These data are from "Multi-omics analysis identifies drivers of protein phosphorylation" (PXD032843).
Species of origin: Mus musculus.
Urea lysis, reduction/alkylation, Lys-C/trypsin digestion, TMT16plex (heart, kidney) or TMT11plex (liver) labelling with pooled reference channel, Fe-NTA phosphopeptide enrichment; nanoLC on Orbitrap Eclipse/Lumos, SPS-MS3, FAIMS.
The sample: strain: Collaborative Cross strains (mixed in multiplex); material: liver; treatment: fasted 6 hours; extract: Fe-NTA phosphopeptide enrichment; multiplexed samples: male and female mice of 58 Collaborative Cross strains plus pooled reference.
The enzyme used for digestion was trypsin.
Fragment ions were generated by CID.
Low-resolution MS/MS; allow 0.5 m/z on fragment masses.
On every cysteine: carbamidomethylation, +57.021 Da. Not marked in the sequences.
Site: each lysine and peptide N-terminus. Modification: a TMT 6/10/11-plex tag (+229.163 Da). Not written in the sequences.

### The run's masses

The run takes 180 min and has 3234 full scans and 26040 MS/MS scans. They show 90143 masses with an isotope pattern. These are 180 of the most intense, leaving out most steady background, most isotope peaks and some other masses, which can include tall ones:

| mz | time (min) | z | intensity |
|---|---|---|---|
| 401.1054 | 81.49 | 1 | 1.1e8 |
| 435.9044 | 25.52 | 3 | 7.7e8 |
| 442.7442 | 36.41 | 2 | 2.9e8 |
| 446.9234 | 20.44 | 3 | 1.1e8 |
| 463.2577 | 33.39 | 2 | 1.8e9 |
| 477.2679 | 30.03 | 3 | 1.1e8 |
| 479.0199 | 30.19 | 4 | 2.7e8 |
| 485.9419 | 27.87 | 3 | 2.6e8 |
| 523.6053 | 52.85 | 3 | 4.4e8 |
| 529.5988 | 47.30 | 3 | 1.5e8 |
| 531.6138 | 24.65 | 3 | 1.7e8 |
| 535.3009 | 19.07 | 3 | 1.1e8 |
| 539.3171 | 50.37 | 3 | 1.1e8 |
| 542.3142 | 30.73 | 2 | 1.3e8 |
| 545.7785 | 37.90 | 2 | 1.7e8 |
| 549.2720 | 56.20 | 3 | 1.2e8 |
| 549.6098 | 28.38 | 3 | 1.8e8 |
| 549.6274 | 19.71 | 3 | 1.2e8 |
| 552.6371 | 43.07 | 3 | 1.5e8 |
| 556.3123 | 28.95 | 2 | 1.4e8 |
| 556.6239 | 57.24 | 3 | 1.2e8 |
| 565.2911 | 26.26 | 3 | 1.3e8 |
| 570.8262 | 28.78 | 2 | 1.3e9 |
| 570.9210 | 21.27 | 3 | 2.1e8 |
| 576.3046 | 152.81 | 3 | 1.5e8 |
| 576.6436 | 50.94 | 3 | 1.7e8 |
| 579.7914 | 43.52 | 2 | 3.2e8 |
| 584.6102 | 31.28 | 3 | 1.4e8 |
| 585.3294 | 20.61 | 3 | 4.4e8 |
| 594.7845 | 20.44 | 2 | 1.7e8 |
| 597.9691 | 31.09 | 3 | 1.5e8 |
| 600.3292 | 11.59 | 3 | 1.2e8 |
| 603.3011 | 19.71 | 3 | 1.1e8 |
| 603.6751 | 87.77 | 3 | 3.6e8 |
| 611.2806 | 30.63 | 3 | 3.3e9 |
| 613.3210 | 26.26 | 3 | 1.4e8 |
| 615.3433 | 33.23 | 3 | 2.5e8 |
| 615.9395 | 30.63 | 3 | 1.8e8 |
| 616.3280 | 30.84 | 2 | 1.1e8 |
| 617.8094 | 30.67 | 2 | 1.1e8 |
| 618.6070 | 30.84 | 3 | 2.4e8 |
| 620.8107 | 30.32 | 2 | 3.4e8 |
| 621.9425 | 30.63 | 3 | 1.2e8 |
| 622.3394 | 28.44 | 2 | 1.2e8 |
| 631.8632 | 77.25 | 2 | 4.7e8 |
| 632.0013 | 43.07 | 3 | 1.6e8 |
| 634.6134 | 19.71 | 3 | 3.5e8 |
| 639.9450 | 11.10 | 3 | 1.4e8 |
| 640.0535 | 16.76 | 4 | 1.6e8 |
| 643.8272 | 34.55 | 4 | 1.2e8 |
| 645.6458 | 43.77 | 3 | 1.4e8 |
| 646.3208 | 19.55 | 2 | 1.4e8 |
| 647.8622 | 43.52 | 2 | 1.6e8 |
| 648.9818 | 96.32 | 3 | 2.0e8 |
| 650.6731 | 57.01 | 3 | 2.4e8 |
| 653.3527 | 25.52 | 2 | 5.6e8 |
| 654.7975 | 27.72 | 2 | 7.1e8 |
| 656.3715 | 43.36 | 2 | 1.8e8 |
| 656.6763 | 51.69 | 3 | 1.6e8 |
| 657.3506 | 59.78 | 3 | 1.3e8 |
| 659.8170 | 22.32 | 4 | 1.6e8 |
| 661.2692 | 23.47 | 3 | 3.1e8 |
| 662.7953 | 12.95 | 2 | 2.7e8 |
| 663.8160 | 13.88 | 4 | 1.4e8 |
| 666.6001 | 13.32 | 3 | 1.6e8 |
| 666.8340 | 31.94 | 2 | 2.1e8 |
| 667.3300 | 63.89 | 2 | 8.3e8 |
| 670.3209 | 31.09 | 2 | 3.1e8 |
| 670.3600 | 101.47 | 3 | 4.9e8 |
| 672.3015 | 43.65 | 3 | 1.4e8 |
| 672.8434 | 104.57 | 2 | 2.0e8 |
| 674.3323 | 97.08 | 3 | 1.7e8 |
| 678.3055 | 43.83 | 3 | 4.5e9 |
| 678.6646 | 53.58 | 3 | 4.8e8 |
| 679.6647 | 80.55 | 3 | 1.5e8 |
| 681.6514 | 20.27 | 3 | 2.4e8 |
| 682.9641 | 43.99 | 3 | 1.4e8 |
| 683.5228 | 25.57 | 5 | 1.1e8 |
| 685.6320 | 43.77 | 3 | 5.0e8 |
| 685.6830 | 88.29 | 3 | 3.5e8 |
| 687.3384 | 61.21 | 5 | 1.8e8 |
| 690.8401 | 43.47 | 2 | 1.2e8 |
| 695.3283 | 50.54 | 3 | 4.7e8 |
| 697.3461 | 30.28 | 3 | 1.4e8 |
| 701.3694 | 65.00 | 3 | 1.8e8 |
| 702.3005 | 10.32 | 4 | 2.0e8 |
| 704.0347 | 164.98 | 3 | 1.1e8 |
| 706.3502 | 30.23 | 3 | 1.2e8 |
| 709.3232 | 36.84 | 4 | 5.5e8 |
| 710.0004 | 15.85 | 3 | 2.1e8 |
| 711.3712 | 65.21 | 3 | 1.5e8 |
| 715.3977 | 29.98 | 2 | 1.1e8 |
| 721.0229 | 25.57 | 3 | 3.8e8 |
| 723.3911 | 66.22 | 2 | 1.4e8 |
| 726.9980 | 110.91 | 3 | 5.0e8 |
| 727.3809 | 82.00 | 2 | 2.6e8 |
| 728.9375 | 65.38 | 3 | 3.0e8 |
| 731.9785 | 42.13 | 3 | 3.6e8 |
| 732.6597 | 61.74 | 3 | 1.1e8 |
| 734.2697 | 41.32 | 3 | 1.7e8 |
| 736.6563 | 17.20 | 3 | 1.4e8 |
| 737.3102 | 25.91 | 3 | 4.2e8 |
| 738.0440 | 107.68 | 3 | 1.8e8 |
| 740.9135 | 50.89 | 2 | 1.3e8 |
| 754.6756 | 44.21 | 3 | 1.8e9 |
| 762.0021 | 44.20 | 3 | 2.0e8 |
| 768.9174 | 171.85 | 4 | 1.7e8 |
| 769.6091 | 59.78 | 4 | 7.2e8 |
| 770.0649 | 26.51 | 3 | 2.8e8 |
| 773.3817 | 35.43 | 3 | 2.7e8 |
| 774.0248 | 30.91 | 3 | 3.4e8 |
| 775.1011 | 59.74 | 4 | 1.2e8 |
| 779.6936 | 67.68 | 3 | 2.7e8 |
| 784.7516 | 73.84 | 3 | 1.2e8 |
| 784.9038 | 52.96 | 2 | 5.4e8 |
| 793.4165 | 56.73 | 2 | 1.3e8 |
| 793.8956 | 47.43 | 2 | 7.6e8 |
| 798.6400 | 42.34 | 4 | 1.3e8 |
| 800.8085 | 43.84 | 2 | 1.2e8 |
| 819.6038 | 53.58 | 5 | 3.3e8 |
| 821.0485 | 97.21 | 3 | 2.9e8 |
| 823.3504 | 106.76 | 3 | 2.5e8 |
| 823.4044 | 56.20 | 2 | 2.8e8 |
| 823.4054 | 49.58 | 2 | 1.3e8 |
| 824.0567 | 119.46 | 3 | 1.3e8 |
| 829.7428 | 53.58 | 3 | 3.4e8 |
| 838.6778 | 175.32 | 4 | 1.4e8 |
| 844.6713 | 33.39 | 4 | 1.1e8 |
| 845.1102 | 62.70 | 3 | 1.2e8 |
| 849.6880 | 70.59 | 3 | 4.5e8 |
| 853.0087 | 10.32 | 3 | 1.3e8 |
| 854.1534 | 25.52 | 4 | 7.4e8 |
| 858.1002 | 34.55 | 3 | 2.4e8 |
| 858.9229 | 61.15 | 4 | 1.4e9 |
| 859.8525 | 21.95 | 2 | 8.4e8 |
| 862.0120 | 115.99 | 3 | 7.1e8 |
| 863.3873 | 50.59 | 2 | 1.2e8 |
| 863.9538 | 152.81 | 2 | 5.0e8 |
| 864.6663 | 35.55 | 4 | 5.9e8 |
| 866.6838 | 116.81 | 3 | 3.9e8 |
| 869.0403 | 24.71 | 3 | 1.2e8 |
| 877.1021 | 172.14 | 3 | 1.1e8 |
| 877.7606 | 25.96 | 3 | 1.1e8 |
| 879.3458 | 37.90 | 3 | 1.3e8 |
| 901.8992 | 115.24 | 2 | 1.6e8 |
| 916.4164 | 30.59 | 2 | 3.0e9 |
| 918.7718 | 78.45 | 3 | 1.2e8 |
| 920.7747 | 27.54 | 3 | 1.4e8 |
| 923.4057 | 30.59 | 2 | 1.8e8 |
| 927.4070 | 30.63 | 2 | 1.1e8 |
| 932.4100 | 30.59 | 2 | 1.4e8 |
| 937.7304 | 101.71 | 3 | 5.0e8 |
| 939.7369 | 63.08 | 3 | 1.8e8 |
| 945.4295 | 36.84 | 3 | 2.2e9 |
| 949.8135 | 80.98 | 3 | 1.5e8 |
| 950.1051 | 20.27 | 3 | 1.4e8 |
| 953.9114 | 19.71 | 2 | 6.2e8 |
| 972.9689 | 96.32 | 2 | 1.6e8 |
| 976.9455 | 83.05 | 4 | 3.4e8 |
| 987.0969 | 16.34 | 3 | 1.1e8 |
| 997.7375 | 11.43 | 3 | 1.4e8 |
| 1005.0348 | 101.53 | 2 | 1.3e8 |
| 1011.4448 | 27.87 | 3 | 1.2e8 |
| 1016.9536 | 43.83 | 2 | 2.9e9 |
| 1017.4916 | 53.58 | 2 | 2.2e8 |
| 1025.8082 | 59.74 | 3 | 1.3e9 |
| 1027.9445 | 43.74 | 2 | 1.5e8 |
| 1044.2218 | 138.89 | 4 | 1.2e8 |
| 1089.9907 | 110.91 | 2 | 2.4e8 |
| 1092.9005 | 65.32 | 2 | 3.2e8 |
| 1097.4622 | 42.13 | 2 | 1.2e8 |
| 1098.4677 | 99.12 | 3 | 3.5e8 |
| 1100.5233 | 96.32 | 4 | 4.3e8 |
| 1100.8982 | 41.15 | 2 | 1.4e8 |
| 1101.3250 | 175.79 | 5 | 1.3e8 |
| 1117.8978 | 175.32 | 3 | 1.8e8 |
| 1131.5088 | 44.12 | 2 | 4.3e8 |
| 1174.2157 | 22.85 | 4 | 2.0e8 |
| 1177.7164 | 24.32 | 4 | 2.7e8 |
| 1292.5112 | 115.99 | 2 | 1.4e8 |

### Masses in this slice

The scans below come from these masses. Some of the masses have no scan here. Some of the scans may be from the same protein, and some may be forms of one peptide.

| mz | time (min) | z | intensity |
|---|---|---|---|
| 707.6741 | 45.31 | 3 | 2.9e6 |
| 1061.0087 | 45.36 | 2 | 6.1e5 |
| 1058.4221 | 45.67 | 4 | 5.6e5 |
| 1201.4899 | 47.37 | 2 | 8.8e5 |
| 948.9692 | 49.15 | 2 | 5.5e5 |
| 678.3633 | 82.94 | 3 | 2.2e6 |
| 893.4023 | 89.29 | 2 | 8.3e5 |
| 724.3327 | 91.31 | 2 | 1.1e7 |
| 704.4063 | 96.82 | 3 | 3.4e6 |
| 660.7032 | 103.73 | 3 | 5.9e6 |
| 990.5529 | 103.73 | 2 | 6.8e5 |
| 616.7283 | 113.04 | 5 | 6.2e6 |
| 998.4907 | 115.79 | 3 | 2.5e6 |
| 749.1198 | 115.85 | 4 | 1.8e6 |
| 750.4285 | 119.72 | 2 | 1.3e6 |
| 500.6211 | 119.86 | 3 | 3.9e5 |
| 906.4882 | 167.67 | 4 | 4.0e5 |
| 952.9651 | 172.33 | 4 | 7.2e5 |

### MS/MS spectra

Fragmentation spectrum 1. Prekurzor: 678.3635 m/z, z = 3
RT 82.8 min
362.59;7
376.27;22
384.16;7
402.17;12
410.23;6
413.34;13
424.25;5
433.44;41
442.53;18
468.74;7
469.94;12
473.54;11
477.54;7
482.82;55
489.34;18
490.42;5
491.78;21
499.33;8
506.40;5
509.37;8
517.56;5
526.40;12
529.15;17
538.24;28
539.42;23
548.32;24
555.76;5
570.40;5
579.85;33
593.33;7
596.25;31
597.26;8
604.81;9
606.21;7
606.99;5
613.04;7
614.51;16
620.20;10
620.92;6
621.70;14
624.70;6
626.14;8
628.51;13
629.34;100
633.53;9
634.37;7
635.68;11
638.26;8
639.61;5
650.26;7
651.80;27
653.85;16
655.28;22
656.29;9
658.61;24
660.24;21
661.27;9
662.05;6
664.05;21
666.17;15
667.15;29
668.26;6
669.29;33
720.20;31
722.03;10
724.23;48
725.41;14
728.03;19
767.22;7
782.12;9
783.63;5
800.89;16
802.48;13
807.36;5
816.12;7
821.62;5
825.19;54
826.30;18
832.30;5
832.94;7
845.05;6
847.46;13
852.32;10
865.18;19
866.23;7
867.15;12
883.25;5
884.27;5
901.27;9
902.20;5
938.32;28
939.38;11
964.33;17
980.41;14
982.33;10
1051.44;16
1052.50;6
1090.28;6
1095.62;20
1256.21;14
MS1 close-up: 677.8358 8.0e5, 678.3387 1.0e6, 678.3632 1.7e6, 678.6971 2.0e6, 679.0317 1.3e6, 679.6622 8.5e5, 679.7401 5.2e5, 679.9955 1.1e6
Annotation: 362.59 y8++, 402.17 y4, 413.34 y9++, 469.94 y10++, 526.40 y11++, 555.76 b9-H3PO4++, 596.25 y6, 604.81 b9++, 606.21 b10-H3PO4++, 626.14 y13++ or a4, 650.26 y7-NH3, 655.28 b10++, 667.15 y7, 668.26 y7 13C, 724.23 y8, 725.41 y8 13C, 767.22 b14-H3PO4++, 782.12 b5, 825.19 y9, 826.30 y9 13C, 845.05 b15++, 852.32 b16-H3PO4++, 865.18 b6-H2O, 883.25 b6, 884.27 b7-H3PO4, 901.27 b16++, 938.32 y10, 939.38 y10 13C, 964.33 b7-H2O, 982.33 b7, 1051.44 y11, 1052.50 y11 13C, 1095.62 b8
Peptide: SVT(+79.97)GQTVLITGAGHGIGR [about even] / S(+79.97)VTGQTVLITGAGHGIGR [about even]

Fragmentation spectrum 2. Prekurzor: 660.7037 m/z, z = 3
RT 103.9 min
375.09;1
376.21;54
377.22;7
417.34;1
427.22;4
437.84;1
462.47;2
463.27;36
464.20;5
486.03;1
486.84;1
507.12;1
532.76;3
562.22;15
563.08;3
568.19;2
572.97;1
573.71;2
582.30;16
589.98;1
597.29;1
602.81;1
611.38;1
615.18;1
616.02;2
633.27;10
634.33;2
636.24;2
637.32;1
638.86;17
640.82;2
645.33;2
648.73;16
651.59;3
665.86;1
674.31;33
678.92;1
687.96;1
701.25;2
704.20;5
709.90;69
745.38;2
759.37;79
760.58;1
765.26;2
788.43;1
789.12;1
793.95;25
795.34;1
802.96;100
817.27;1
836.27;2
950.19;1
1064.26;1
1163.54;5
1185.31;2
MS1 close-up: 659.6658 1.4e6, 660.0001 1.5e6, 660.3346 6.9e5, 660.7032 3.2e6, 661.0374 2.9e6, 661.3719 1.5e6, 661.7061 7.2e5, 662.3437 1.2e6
Annotation: 376.21 y1, 377.22 y1 13C, 463.27 y2, 464.20 y2 13C, 532.76 b9++, 562.22 y3, 563.08 y3 13C, 582.30 b10++, 633.27 y4, 634.33 y4 13C, 638.86 b11++, 648.73 y12-H2O++, 674.31 b12++, 704.20 y5, 709.90 b13++, 759.37 b14++, 793.95 b15-H2O++, 802.96 b15++, 836.27 b6, 1163.54 b10
Peptide: ATS(+79.97)PVANGGVLAAVSK [highly likely] / AT(+79.97)SPVANGGVLAAVSK [less likely]

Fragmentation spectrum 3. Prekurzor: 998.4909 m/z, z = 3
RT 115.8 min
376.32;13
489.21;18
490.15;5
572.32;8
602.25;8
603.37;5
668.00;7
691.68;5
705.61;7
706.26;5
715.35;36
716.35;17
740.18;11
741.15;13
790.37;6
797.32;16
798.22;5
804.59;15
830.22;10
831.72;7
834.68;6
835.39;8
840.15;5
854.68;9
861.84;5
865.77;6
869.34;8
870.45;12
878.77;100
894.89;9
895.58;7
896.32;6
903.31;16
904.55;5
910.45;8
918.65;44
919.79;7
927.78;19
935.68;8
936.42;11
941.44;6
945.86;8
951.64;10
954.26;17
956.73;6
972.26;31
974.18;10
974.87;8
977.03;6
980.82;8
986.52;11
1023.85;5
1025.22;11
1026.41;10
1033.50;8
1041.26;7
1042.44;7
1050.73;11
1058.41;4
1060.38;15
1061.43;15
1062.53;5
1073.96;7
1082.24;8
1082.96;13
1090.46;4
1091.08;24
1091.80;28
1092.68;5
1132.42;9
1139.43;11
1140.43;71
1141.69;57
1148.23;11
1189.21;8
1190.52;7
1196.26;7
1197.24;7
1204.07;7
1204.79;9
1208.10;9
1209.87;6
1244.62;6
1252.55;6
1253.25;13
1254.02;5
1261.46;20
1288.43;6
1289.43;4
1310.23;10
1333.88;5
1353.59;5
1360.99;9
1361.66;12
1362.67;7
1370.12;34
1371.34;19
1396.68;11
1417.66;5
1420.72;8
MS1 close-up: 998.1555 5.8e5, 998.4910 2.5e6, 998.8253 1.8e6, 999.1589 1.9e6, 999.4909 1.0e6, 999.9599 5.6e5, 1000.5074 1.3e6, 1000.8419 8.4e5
Annotation: 376.32 y1, 489.21 y2, 490.15 y2 13C, 602.25 y3, 715.35 y4, 716.35 y4 13C, 740.18 b11-H3PO4++, 797.32 b5, 798.22 b5 13C, 804.59 b12-H3PO4++, 830.22 y5, 870.45 y12++, 878.77 y13-H3PO4++, 896.32 b6, 903.31 y20+++ or b13++, 918.65 b14-H3PO4++ or y13-H2O++, 927.78 y13++, 941.44 y6-H2O, 1025.22 b7, 1033.50 b16-H3PO4++, 1042.44 y7-H2O, 1060.38 y7, 1082.24 b16++, 1091.08 b17-H3PO4++, 1140.43 b8, 1204.07 b19-H3PO4++, 1253.25 b19++
Peptide: GSYMEVEDNRS(+79.97)QVETEDLILK [almost certain]

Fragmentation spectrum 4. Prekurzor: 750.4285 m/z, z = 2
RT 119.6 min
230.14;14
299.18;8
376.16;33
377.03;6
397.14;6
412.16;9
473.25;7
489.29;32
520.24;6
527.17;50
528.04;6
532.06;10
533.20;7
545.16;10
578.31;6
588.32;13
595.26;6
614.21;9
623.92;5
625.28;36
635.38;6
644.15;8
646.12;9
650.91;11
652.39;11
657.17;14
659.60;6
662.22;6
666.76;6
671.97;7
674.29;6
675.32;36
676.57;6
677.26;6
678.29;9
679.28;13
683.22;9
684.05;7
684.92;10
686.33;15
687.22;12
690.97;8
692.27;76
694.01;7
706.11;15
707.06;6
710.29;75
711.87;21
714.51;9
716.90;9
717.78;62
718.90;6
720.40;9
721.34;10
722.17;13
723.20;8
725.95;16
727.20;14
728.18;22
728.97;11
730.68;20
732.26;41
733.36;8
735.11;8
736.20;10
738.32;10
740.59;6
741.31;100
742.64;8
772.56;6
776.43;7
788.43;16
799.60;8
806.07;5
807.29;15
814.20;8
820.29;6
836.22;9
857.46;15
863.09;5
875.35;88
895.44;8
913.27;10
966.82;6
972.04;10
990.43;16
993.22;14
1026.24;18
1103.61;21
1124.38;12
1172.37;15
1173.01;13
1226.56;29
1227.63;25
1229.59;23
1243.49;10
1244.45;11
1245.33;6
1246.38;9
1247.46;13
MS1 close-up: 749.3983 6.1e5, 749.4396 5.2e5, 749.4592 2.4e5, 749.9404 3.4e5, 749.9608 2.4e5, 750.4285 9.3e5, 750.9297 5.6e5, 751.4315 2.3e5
Annotation: 376.16 y1, 377.03 y1 13C, 397.14 b1, 412.16 b2-H3PO4, 489.29 y2, 527.17 b3-H3PO4, 528.04 b3-H3PO4 13C, 588.32 y3, 614.21 b4-H3PO4, 625.28 b3, 675.32 y4, 741.31 precursor-H2O++, 788.43 y5, 807.29 b5-H2O, 814.20 b6-H3PO4, 857.46 y6-H2O, 875.35 y6, 990.43 y7, 1103.61 y8, 1124.38 b8
Peptide: S(+79.97)IDSLSVLK [almost certain]

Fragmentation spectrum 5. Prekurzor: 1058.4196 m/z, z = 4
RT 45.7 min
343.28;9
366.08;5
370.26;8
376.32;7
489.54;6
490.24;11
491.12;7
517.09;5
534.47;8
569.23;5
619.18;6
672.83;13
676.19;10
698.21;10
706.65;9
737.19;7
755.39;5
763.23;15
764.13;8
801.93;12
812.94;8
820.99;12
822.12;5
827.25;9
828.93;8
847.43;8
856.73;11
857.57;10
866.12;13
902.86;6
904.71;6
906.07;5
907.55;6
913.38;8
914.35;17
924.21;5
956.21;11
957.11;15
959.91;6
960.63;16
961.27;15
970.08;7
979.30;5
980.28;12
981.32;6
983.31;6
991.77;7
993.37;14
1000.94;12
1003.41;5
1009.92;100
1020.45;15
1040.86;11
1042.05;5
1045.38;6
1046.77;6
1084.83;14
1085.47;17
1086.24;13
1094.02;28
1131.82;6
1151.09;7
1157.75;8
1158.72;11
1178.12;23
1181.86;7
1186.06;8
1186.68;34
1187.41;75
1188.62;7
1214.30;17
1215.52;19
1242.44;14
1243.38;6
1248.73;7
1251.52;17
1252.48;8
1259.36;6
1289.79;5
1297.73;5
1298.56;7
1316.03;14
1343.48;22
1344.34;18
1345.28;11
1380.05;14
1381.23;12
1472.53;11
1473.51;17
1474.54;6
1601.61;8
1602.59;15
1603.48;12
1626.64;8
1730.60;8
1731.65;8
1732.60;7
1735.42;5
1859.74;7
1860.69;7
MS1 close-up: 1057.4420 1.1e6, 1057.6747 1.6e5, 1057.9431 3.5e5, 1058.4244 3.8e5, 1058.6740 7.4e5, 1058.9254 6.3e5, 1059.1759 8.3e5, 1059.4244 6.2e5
Annotation: 343.28 b1, 376.32 y1, 490.24 y2, 569.23 b3, 619.18 y3, 676.19 y4, 698.21 b4, 763.23 y5, 764.13 y5 13C, 820.99 y13++, 827.25 b5, 956.21 b6, 980.28 y7, 981.32 y7 13C, 1085.47 b7, 1157.75 y19++, 1186.68 y20++, 1214.30 b8, 1343.48 b9, 1344.34 b9 13C, 1380.05 y23++, 1472.53 b10, 1601.61 b11, 1730.60 b12, 1731.65 b12 13C, 1859.74 b13, 1860.69 b13 13C
Peptide: LPEEEEEEEEEEEGEDDEDADNDDNSGCSGENK [almost certain]

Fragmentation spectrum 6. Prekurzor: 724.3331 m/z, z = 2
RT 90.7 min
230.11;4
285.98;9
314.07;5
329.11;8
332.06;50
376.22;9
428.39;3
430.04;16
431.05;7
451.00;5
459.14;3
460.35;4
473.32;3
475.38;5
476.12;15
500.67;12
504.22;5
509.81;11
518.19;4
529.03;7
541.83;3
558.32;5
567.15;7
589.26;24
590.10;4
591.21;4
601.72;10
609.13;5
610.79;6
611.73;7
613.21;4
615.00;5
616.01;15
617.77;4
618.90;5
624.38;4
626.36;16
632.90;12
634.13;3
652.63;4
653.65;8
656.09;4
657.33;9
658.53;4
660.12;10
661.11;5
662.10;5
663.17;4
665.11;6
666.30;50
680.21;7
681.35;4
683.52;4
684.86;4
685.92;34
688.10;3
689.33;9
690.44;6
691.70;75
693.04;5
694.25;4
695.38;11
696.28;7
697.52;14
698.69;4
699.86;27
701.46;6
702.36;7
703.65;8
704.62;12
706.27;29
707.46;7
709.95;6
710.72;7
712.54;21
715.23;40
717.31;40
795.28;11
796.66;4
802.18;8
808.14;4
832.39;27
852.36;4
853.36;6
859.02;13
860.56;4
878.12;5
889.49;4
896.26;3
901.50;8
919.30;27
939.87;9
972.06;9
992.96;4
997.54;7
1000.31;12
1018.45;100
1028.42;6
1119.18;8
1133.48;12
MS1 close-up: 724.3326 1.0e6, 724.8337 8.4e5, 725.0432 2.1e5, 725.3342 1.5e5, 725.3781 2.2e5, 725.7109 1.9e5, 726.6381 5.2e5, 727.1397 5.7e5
Annotation: 329.11 b1, 332.06 y3-H3PO4, 430.04 y3, 431.05 y4-H3PO4, 476.12 b2, 518.19 y5-H3PO4, 529.03 y4, 589.26 b3, 590.10 b3 13C, 616.01 y5, 689.33 a4, 715.23 precursor-H2O++, 717.31 b4, 832.39 b5, 859.02 y7, 919.30 b6, 1018.45 b7, 1119.18 y9, 1133.48 b8
Peptide: VFLQDSVDS(+79.97)E [almost certain]

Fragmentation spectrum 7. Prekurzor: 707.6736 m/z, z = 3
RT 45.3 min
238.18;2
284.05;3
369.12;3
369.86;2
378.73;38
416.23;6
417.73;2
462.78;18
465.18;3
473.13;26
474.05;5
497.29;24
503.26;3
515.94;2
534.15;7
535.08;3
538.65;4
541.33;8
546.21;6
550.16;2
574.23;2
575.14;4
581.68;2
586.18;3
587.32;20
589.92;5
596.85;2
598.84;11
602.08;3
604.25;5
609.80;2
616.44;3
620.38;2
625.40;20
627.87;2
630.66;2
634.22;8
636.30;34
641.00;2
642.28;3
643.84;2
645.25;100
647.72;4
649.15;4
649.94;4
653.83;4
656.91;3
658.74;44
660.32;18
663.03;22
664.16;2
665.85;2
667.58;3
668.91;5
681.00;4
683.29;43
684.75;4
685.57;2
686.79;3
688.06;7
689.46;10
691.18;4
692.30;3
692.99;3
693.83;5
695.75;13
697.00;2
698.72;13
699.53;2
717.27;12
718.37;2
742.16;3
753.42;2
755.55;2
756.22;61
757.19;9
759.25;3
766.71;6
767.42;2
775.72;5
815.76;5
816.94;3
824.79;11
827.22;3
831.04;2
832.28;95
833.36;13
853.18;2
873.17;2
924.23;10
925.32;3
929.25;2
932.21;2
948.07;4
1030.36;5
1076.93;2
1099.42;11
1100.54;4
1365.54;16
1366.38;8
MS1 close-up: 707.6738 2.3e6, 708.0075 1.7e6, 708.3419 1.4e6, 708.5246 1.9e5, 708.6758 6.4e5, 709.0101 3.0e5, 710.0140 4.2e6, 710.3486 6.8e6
Annotation: 378.73 y8++, 416.23 y4, 462.78 y10++, 473.13 y5, 474.05 y5 13C, 497.29 y11-H3PO4++, 503.26 b3, 546.21 y11++, 550.16 b9-H3PO4++, 586.18 b4-H2O, 598.84 b10-H3PO4++, 602.08 y6, 604.25 b4, 634.22 b11-H3PO4++, 636.30 y13-H2O++, 645.25 y13++, 647.72 b10++, 653.83 y14-H3PO4++, 683.29 b11++, 717.27 b5, 718.37 b5 13C, 756.22 y8, 757.19 y8 13C, 759.25 y15++, 775.72 b14-H3PO4++, 824.79 b14++, 827.22 y9, 832.28 b6, 833.36 b6 13C, 924.23 y10, 925.32 y10 13C, 1030.36 b8, 1099.42 b9-H3PO4, 1100.54 b9-H3PO4 13C, 1365.54 b11, 1366.38 b11 13C
Peptide: TTATLDPTS(+79.97)PAPGEGPSGR [almost certain]

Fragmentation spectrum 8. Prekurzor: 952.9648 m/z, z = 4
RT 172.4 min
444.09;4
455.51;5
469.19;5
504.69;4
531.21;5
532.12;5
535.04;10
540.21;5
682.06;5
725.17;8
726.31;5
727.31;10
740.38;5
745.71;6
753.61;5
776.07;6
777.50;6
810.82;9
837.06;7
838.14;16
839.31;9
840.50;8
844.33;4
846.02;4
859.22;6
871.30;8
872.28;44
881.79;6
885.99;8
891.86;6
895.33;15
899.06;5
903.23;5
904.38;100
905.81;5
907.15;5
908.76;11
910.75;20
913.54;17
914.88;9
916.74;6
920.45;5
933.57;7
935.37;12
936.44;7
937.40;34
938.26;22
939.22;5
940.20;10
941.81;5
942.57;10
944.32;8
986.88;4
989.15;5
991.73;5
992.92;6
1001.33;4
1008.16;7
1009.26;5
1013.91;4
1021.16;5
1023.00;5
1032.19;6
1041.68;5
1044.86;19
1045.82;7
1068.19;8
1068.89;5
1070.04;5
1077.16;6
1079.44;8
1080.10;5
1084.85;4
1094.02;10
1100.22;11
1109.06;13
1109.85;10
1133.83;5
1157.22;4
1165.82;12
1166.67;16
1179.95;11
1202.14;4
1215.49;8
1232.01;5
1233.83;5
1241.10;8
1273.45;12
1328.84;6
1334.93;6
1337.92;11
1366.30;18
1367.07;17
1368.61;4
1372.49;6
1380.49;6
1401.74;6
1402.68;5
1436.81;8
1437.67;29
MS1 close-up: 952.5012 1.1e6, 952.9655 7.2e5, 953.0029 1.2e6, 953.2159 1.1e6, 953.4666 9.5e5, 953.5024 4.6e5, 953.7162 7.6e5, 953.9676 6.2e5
Annotation: 535.04 y9++, 937.40 b6, 938.26 b6 13C, 1044.86 y17++, 1079.44 b8, 1100.22 y18-H2O++, 1109.06 y18++, 1165.82 y19++, 1436.81 y25++
Peptide: SLT(+79.97)NLVAAGEDVLEDQEIIM(+15.99)HHPPQVDELDR [about even] / S(+79.97)LTNLVAAGEDVLEDQEIIM(+15.99)HHPPQVDELDR [about even]

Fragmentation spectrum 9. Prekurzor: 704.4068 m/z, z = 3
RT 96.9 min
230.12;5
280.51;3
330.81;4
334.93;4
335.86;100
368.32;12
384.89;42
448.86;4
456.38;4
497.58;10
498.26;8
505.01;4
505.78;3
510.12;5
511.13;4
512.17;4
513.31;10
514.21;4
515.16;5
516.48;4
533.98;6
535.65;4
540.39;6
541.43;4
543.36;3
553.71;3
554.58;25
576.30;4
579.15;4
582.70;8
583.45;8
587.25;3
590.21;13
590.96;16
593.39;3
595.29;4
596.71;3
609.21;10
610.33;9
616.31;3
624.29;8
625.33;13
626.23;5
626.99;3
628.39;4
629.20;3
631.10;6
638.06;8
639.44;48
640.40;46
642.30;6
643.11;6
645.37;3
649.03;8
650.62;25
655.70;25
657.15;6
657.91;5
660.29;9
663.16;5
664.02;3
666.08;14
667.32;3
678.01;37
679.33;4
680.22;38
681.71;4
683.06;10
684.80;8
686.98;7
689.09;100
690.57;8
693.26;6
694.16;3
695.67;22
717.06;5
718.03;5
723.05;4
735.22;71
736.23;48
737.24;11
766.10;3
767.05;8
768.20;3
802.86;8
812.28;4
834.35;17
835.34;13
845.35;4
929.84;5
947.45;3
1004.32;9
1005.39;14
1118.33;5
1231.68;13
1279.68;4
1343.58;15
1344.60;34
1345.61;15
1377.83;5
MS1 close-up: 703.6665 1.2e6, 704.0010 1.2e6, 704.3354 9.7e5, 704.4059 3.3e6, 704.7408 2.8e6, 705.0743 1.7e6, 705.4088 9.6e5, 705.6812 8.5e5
Annotation: no assignments
Peptide: no reliable match

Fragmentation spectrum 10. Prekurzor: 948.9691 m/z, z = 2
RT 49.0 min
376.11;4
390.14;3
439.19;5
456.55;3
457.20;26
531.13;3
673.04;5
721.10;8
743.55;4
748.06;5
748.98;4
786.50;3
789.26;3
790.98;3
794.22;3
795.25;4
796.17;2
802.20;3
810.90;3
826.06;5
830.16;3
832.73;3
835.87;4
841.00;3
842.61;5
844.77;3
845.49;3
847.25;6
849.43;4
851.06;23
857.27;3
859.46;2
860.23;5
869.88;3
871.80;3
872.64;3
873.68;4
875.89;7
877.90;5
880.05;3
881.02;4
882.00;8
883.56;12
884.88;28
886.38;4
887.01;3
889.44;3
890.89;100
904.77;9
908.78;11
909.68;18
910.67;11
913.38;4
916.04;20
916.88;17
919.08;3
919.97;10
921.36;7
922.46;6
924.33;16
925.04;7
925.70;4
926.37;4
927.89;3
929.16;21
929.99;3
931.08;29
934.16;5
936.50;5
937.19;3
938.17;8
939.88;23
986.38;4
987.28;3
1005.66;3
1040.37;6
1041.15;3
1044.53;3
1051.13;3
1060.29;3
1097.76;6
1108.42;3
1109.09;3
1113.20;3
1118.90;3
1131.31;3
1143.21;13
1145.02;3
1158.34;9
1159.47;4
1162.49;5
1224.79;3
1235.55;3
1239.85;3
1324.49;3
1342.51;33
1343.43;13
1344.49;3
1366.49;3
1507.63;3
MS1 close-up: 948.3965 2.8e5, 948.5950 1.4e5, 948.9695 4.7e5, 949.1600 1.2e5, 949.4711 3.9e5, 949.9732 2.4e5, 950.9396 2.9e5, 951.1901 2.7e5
Annotation: 390.14 y3, 457.20 b3-H3PO4, 939.88 precursor-H2O++, 1044.53 y10-NH3, 1158.34 y11, 1159.47 y11 13C, 1342.51 y13, 1343.43 y13 13C, 1507.63 b13
Peptide: ASS(+79.97)PSPLTVGTAESQR [more likely than not] / ASSPS(+79.97)PLTVGTAESQR [less likely] / AS(+79.97)SPSPLTVGTAESQR [less likely]

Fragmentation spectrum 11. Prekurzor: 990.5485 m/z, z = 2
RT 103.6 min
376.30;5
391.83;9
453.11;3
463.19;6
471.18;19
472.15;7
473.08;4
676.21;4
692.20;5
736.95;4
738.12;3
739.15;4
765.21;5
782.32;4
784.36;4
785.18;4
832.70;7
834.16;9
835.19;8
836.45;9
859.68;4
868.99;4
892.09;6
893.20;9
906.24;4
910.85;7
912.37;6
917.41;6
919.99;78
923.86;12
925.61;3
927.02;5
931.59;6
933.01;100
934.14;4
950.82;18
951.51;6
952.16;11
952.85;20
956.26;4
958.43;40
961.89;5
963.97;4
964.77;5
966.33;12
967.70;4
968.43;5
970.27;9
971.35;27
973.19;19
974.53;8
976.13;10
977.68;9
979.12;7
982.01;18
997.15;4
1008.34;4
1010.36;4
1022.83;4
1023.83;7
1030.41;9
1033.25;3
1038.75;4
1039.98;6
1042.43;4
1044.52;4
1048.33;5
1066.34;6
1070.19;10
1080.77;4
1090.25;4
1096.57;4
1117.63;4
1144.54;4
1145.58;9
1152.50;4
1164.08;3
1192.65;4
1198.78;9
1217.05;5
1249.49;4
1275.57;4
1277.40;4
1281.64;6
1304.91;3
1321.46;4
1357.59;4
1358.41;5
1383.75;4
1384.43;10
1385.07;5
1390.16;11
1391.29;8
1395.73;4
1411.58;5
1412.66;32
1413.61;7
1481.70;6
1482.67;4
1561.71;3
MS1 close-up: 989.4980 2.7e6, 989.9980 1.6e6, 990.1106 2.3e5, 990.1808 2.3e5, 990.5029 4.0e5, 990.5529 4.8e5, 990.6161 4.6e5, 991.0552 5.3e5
Same neutral mass as scan 2, at another charge and at about the same time. Shared peaks include that scan's b6, y1 and y2.
Annotation: 376.30 y1, 463.19 y2, 471.18 b3-H3PO4, 472.15 b3-H3PO4 13C, 765.21 b5, 836.45 b6, 966.33 b9-H3PO4, 1030.41 y9, 1144.54 y10, 1145.58 b10-H2O, 1249.49 b12-H3PO4, 1561.71 y14-NH3
Peptide: ATS(+79.97)PVANGGVLAAVSK [highly likely] / AT(+79.97)SPVANGGVLAAVSK [less likely]

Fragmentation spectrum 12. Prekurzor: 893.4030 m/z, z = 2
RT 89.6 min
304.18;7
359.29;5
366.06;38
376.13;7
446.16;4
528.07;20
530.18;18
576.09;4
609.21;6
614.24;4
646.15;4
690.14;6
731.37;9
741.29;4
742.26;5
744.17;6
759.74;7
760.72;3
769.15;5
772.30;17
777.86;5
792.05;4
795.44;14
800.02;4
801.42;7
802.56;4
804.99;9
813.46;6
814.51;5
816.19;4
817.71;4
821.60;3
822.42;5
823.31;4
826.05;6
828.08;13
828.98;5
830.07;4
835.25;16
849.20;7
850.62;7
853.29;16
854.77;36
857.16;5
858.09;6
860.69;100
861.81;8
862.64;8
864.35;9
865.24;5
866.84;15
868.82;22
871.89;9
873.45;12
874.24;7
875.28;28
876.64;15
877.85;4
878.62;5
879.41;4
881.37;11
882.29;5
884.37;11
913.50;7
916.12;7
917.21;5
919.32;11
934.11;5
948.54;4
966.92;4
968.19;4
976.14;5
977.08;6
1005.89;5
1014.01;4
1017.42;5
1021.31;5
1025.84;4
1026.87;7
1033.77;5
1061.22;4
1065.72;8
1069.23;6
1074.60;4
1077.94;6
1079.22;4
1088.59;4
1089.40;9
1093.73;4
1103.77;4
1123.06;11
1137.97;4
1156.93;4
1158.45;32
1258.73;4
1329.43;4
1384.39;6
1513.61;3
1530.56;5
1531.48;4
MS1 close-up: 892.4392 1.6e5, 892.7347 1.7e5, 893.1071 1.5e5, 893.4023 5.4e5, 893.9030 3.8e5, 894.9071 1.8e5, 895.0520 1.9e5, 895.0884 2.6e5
Annotation: 304.18 y2, 359.29 b1, 446.16 b2, 530.18 y4, 609.21 b3, 772.30 b4, 849.20 y7-H2O, 884.37 precursor-H2O++, 919.32 b5, 1089.40 b7, 1158.45 b8-H3PO4, 1329.43 y11-H3PO4, 1513.61 b11-H3PO4
Peptide: ESYYFGLS(+79.97)PEER [highly likely]

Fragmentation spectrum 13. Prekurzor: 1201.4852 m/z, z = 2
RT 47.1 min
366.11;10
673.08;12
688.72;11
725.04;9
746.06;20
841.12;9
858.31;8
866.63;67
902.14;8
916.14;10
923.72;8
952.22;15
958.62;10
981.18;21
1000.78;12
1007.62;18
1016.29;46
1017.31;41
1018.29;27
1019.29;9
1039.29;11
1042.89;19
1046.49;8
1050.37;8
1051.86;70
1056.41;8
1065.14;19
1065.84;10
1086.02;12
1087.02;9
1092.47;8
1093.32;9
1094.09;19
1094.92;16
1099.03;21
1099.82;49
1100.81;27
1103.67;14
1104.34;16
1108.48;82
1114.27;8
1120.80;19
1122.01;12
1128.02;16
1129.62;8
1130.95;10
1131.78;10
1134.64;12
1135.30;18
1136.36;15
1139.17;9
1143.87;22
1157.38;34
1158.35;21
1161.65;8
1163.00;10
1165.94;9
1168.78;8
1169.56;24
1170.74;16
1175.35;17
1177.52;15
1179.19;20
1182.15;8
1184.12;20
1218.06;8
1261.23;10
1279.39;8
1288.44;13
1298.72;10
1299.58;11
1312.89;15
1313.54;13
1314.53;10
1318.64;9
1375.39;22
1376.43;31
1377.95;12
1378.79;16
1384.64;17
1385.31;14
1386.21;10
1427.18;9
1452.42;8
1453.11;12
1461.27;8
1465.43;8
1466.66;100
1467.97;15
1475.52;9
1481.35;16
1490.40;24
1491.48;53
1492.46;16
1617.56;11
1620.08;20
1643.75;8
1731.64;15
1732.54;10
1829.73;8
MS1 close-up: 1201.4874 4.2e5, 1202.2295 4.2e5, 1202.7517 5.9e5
Annotation: 866.63 b13-H3PO4++, 902.14 b5, 1016.29 b16-H3PO4++, 1051.86 b17-H3PO4++, 1114.27 b7-NH3, 1157.38 b18++, 1375.39 b9, 1385.31 y13, 1386.21 y13 13C, 1490.40 b10, 1731.64 b13-H3PO4, 1732.54 b13-H3PO4 13C, 1829.73 b13
Peptide: REEEEDNEDDGS(+79.97)DLGEALA [highly likely]

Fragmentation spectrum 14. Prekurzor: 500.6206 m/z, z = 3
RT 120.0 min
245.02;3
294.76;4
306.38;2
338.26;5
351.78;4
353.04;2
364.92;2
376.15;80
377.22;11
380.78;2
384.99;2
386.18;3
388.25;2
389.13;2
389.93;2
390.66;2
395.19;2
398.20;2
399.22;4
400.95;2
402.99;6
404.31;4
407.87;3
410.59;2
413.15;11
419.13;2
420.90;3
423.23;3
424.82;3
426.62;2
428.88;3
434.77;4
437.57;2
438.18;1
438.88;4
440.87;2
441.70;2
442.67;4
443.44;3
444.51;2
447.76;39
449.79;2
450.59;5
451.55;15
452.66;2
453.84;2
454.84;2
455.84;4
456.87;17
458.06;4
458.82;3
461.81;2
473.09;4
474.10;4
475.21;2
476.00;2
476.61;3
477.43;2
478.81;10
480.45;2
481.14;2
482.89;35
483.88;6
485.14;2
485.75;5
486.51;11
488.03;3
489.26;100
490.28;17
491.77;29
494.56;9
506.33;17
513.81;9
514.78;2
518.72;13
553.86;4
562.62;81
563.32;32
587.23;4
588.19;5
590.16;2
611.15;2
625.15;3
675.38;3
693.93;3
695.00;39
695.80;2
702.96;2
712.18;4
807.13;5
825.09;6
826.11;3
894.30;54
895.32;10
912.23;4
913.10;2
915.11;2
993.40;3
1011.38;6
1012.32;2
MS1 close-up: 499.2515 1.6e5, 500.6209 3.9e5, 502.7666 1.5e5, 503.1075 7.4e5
The same neutral mass as scan 4, in a different charge state and at about the same time. The peaks in common include that scan's b3, y1, y2, y3 and y4.
Annotation: 338.26 y4++, 376.15 y1, 377.22 y1 13C, 413.15 b5++, 447.76 b6-H2O++, 456.87 b6++, 489.26 y2, 490.28 y2 13C, 494.56 precursor-H2O+++, 506.33 b7++, 513.81 b8-H3PO4++, 562.62 b8++, 588.19 y3, 625.15 b3, 675.38 y4, 712.18 b4, 894.30 b6-H2O, 895.32 b6-H2O 13C, 912.23 b6, 913.10 b6 13C, 1011.38 b7, 1012.32 b7 13C
Peptide: S(+79.97)IDSLSVLK [about even] / SIDS(+79.97)LSVLK [about even]

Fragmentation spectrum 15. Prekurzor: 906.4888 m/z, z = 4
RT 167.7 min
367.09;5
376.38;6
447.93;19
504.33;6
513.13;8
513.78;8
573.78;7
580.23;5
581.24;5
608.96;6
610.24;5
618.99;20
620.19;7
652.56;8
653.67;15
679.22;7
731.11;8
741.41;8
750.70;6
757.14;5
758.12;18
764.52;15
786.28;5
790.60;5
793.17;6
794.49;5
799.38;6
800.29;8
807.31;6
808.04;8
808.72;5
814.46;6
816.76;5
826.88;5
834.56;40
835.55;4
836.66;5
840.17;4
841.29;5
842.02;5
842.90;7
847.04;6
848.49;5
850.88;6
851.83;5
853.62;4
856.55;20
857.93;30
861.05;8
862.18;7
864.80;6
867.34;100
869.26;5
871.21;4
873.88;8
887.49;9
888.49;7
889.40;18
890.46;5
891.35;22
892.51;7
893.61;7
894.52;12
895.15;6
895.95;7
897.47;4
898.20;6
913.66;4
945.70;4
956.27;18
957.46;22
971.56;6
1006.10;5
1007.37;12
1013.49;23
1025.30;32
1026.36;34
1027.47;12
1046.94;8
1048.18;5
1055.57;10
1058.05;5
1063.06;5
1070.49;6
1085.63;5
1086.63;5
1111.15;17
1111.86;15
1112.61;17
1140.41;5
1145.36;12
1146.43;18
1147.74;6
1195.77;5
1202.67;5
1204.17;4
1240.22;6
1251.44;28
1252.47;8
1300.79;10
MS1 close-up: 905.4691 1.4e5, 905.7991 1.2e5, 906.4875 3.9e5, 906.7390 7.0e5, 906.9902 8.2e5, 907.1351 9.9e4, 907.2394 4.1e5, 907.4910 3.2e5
Annotation: 618.99 y5, 620.19 y5 13C, 652.56 b10-H3PO4++, 807.31 b13-H3PO4++, 834.56 y23+++, 850.88 b14-H3PO4++, 856.55 b13++, 956.27 y18++, 1007.37 b7-H2O, 1013.49 y19++, 1025.30 b7, 1055.57 b17++, 1111.15 y21++, 1145.36 y10, 1251.44 y23++
Peptide: HPPSYTLPLS(+79.97)PVLSPTLPAEAPTTQVPHLPR [more likely than not] / HPPS(+79.97)YTLPLSPVLSPTLPAEAPTTQVPHLPR [less likely]

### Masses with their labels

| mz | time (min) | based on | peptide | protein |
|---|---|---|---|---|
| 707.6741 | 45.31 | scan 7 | TTATLDPTS(+79.97)PAPGEGPSGR | Tfpt (or a close relative) |
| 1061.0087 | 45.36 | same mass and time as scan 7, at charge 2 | TTATLDPTS(+79.97)PAPGEGPSGR | Tfpt (or a close relative) |
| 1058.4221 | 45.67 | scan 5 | LPEEEEEEEEEEEGEDDEDADNDDNSGCSGENK | Mier1 |
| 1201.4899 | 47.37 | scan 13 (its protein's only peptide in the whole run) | REEEEDNEDDGS(+79.97)DLGEALA | Chrac1 (rests on one peptide) |
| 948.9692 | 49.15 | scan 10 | ASS(+79.97)PSPLTVGTAESQR (site uncertain) | Dcp1a |
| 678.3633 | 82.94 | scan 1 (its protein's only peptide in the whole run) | SVT(+79.97)GQTVLITGAGHGIGR (site uncertain) | Hsd17b13 (rests on one peptide) |
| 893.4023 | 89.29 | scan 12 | ESYYFGLS(+79.97)PEER | Otud4 |
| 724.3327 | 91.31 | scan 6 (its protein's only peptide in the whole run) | VFLQDSVDS(+79.97)E | Gm12250 (rests on one peptide) |
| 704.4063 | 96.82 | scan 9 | unlabelled | - |
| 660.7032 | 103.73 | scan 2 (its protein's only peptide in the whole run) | ATS(+79.97)PVANGGVLAAVSK (site uncertain) | Kti12 (rests on one peptide) |
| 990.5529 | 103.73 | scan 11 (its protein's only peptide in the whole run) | ATS(+79.97)PVANGGVLAAVSK (site uncertain) | Kti12 (rests on one peptide) |
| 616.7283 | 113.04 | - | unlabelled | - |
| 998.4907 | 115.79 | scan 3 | GSYMEVEDNRS(+79.97)QVETEDLILK | Aqp4 |
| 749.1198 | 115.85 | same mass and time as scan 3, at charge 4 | GSYMEVEDNRS(+79.97)QVETEDLILK | Aqp4 |
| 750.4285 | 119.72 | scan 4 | S(+79.97)IDSLSVLK | Spata13 |
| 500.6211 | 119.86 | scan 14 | S(+79.97)IDSLSVLK (site uncertain) | Spata13 |
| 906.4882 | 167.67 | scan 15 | HPPSYTLPLS(+79.97)PVLSPTLPAEAPTTQVPHLPR (site uncertain) | Dcp1a |
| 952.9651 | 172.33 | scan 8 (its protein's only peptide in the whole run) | SLT(+79.97)NLVAAGEDVLEDQEIIM(+15.99)HHPPQVDELDR (site uncertain) | Kctd20 (rests on one peptide) |

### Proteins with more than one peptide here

- Scans 10 and 15: 2 peptides of mRNA-decapping enzyme 1A (Dcp1a, Q91YD3). These scans cover residues 326-356 and 541-556 of its 602 residues.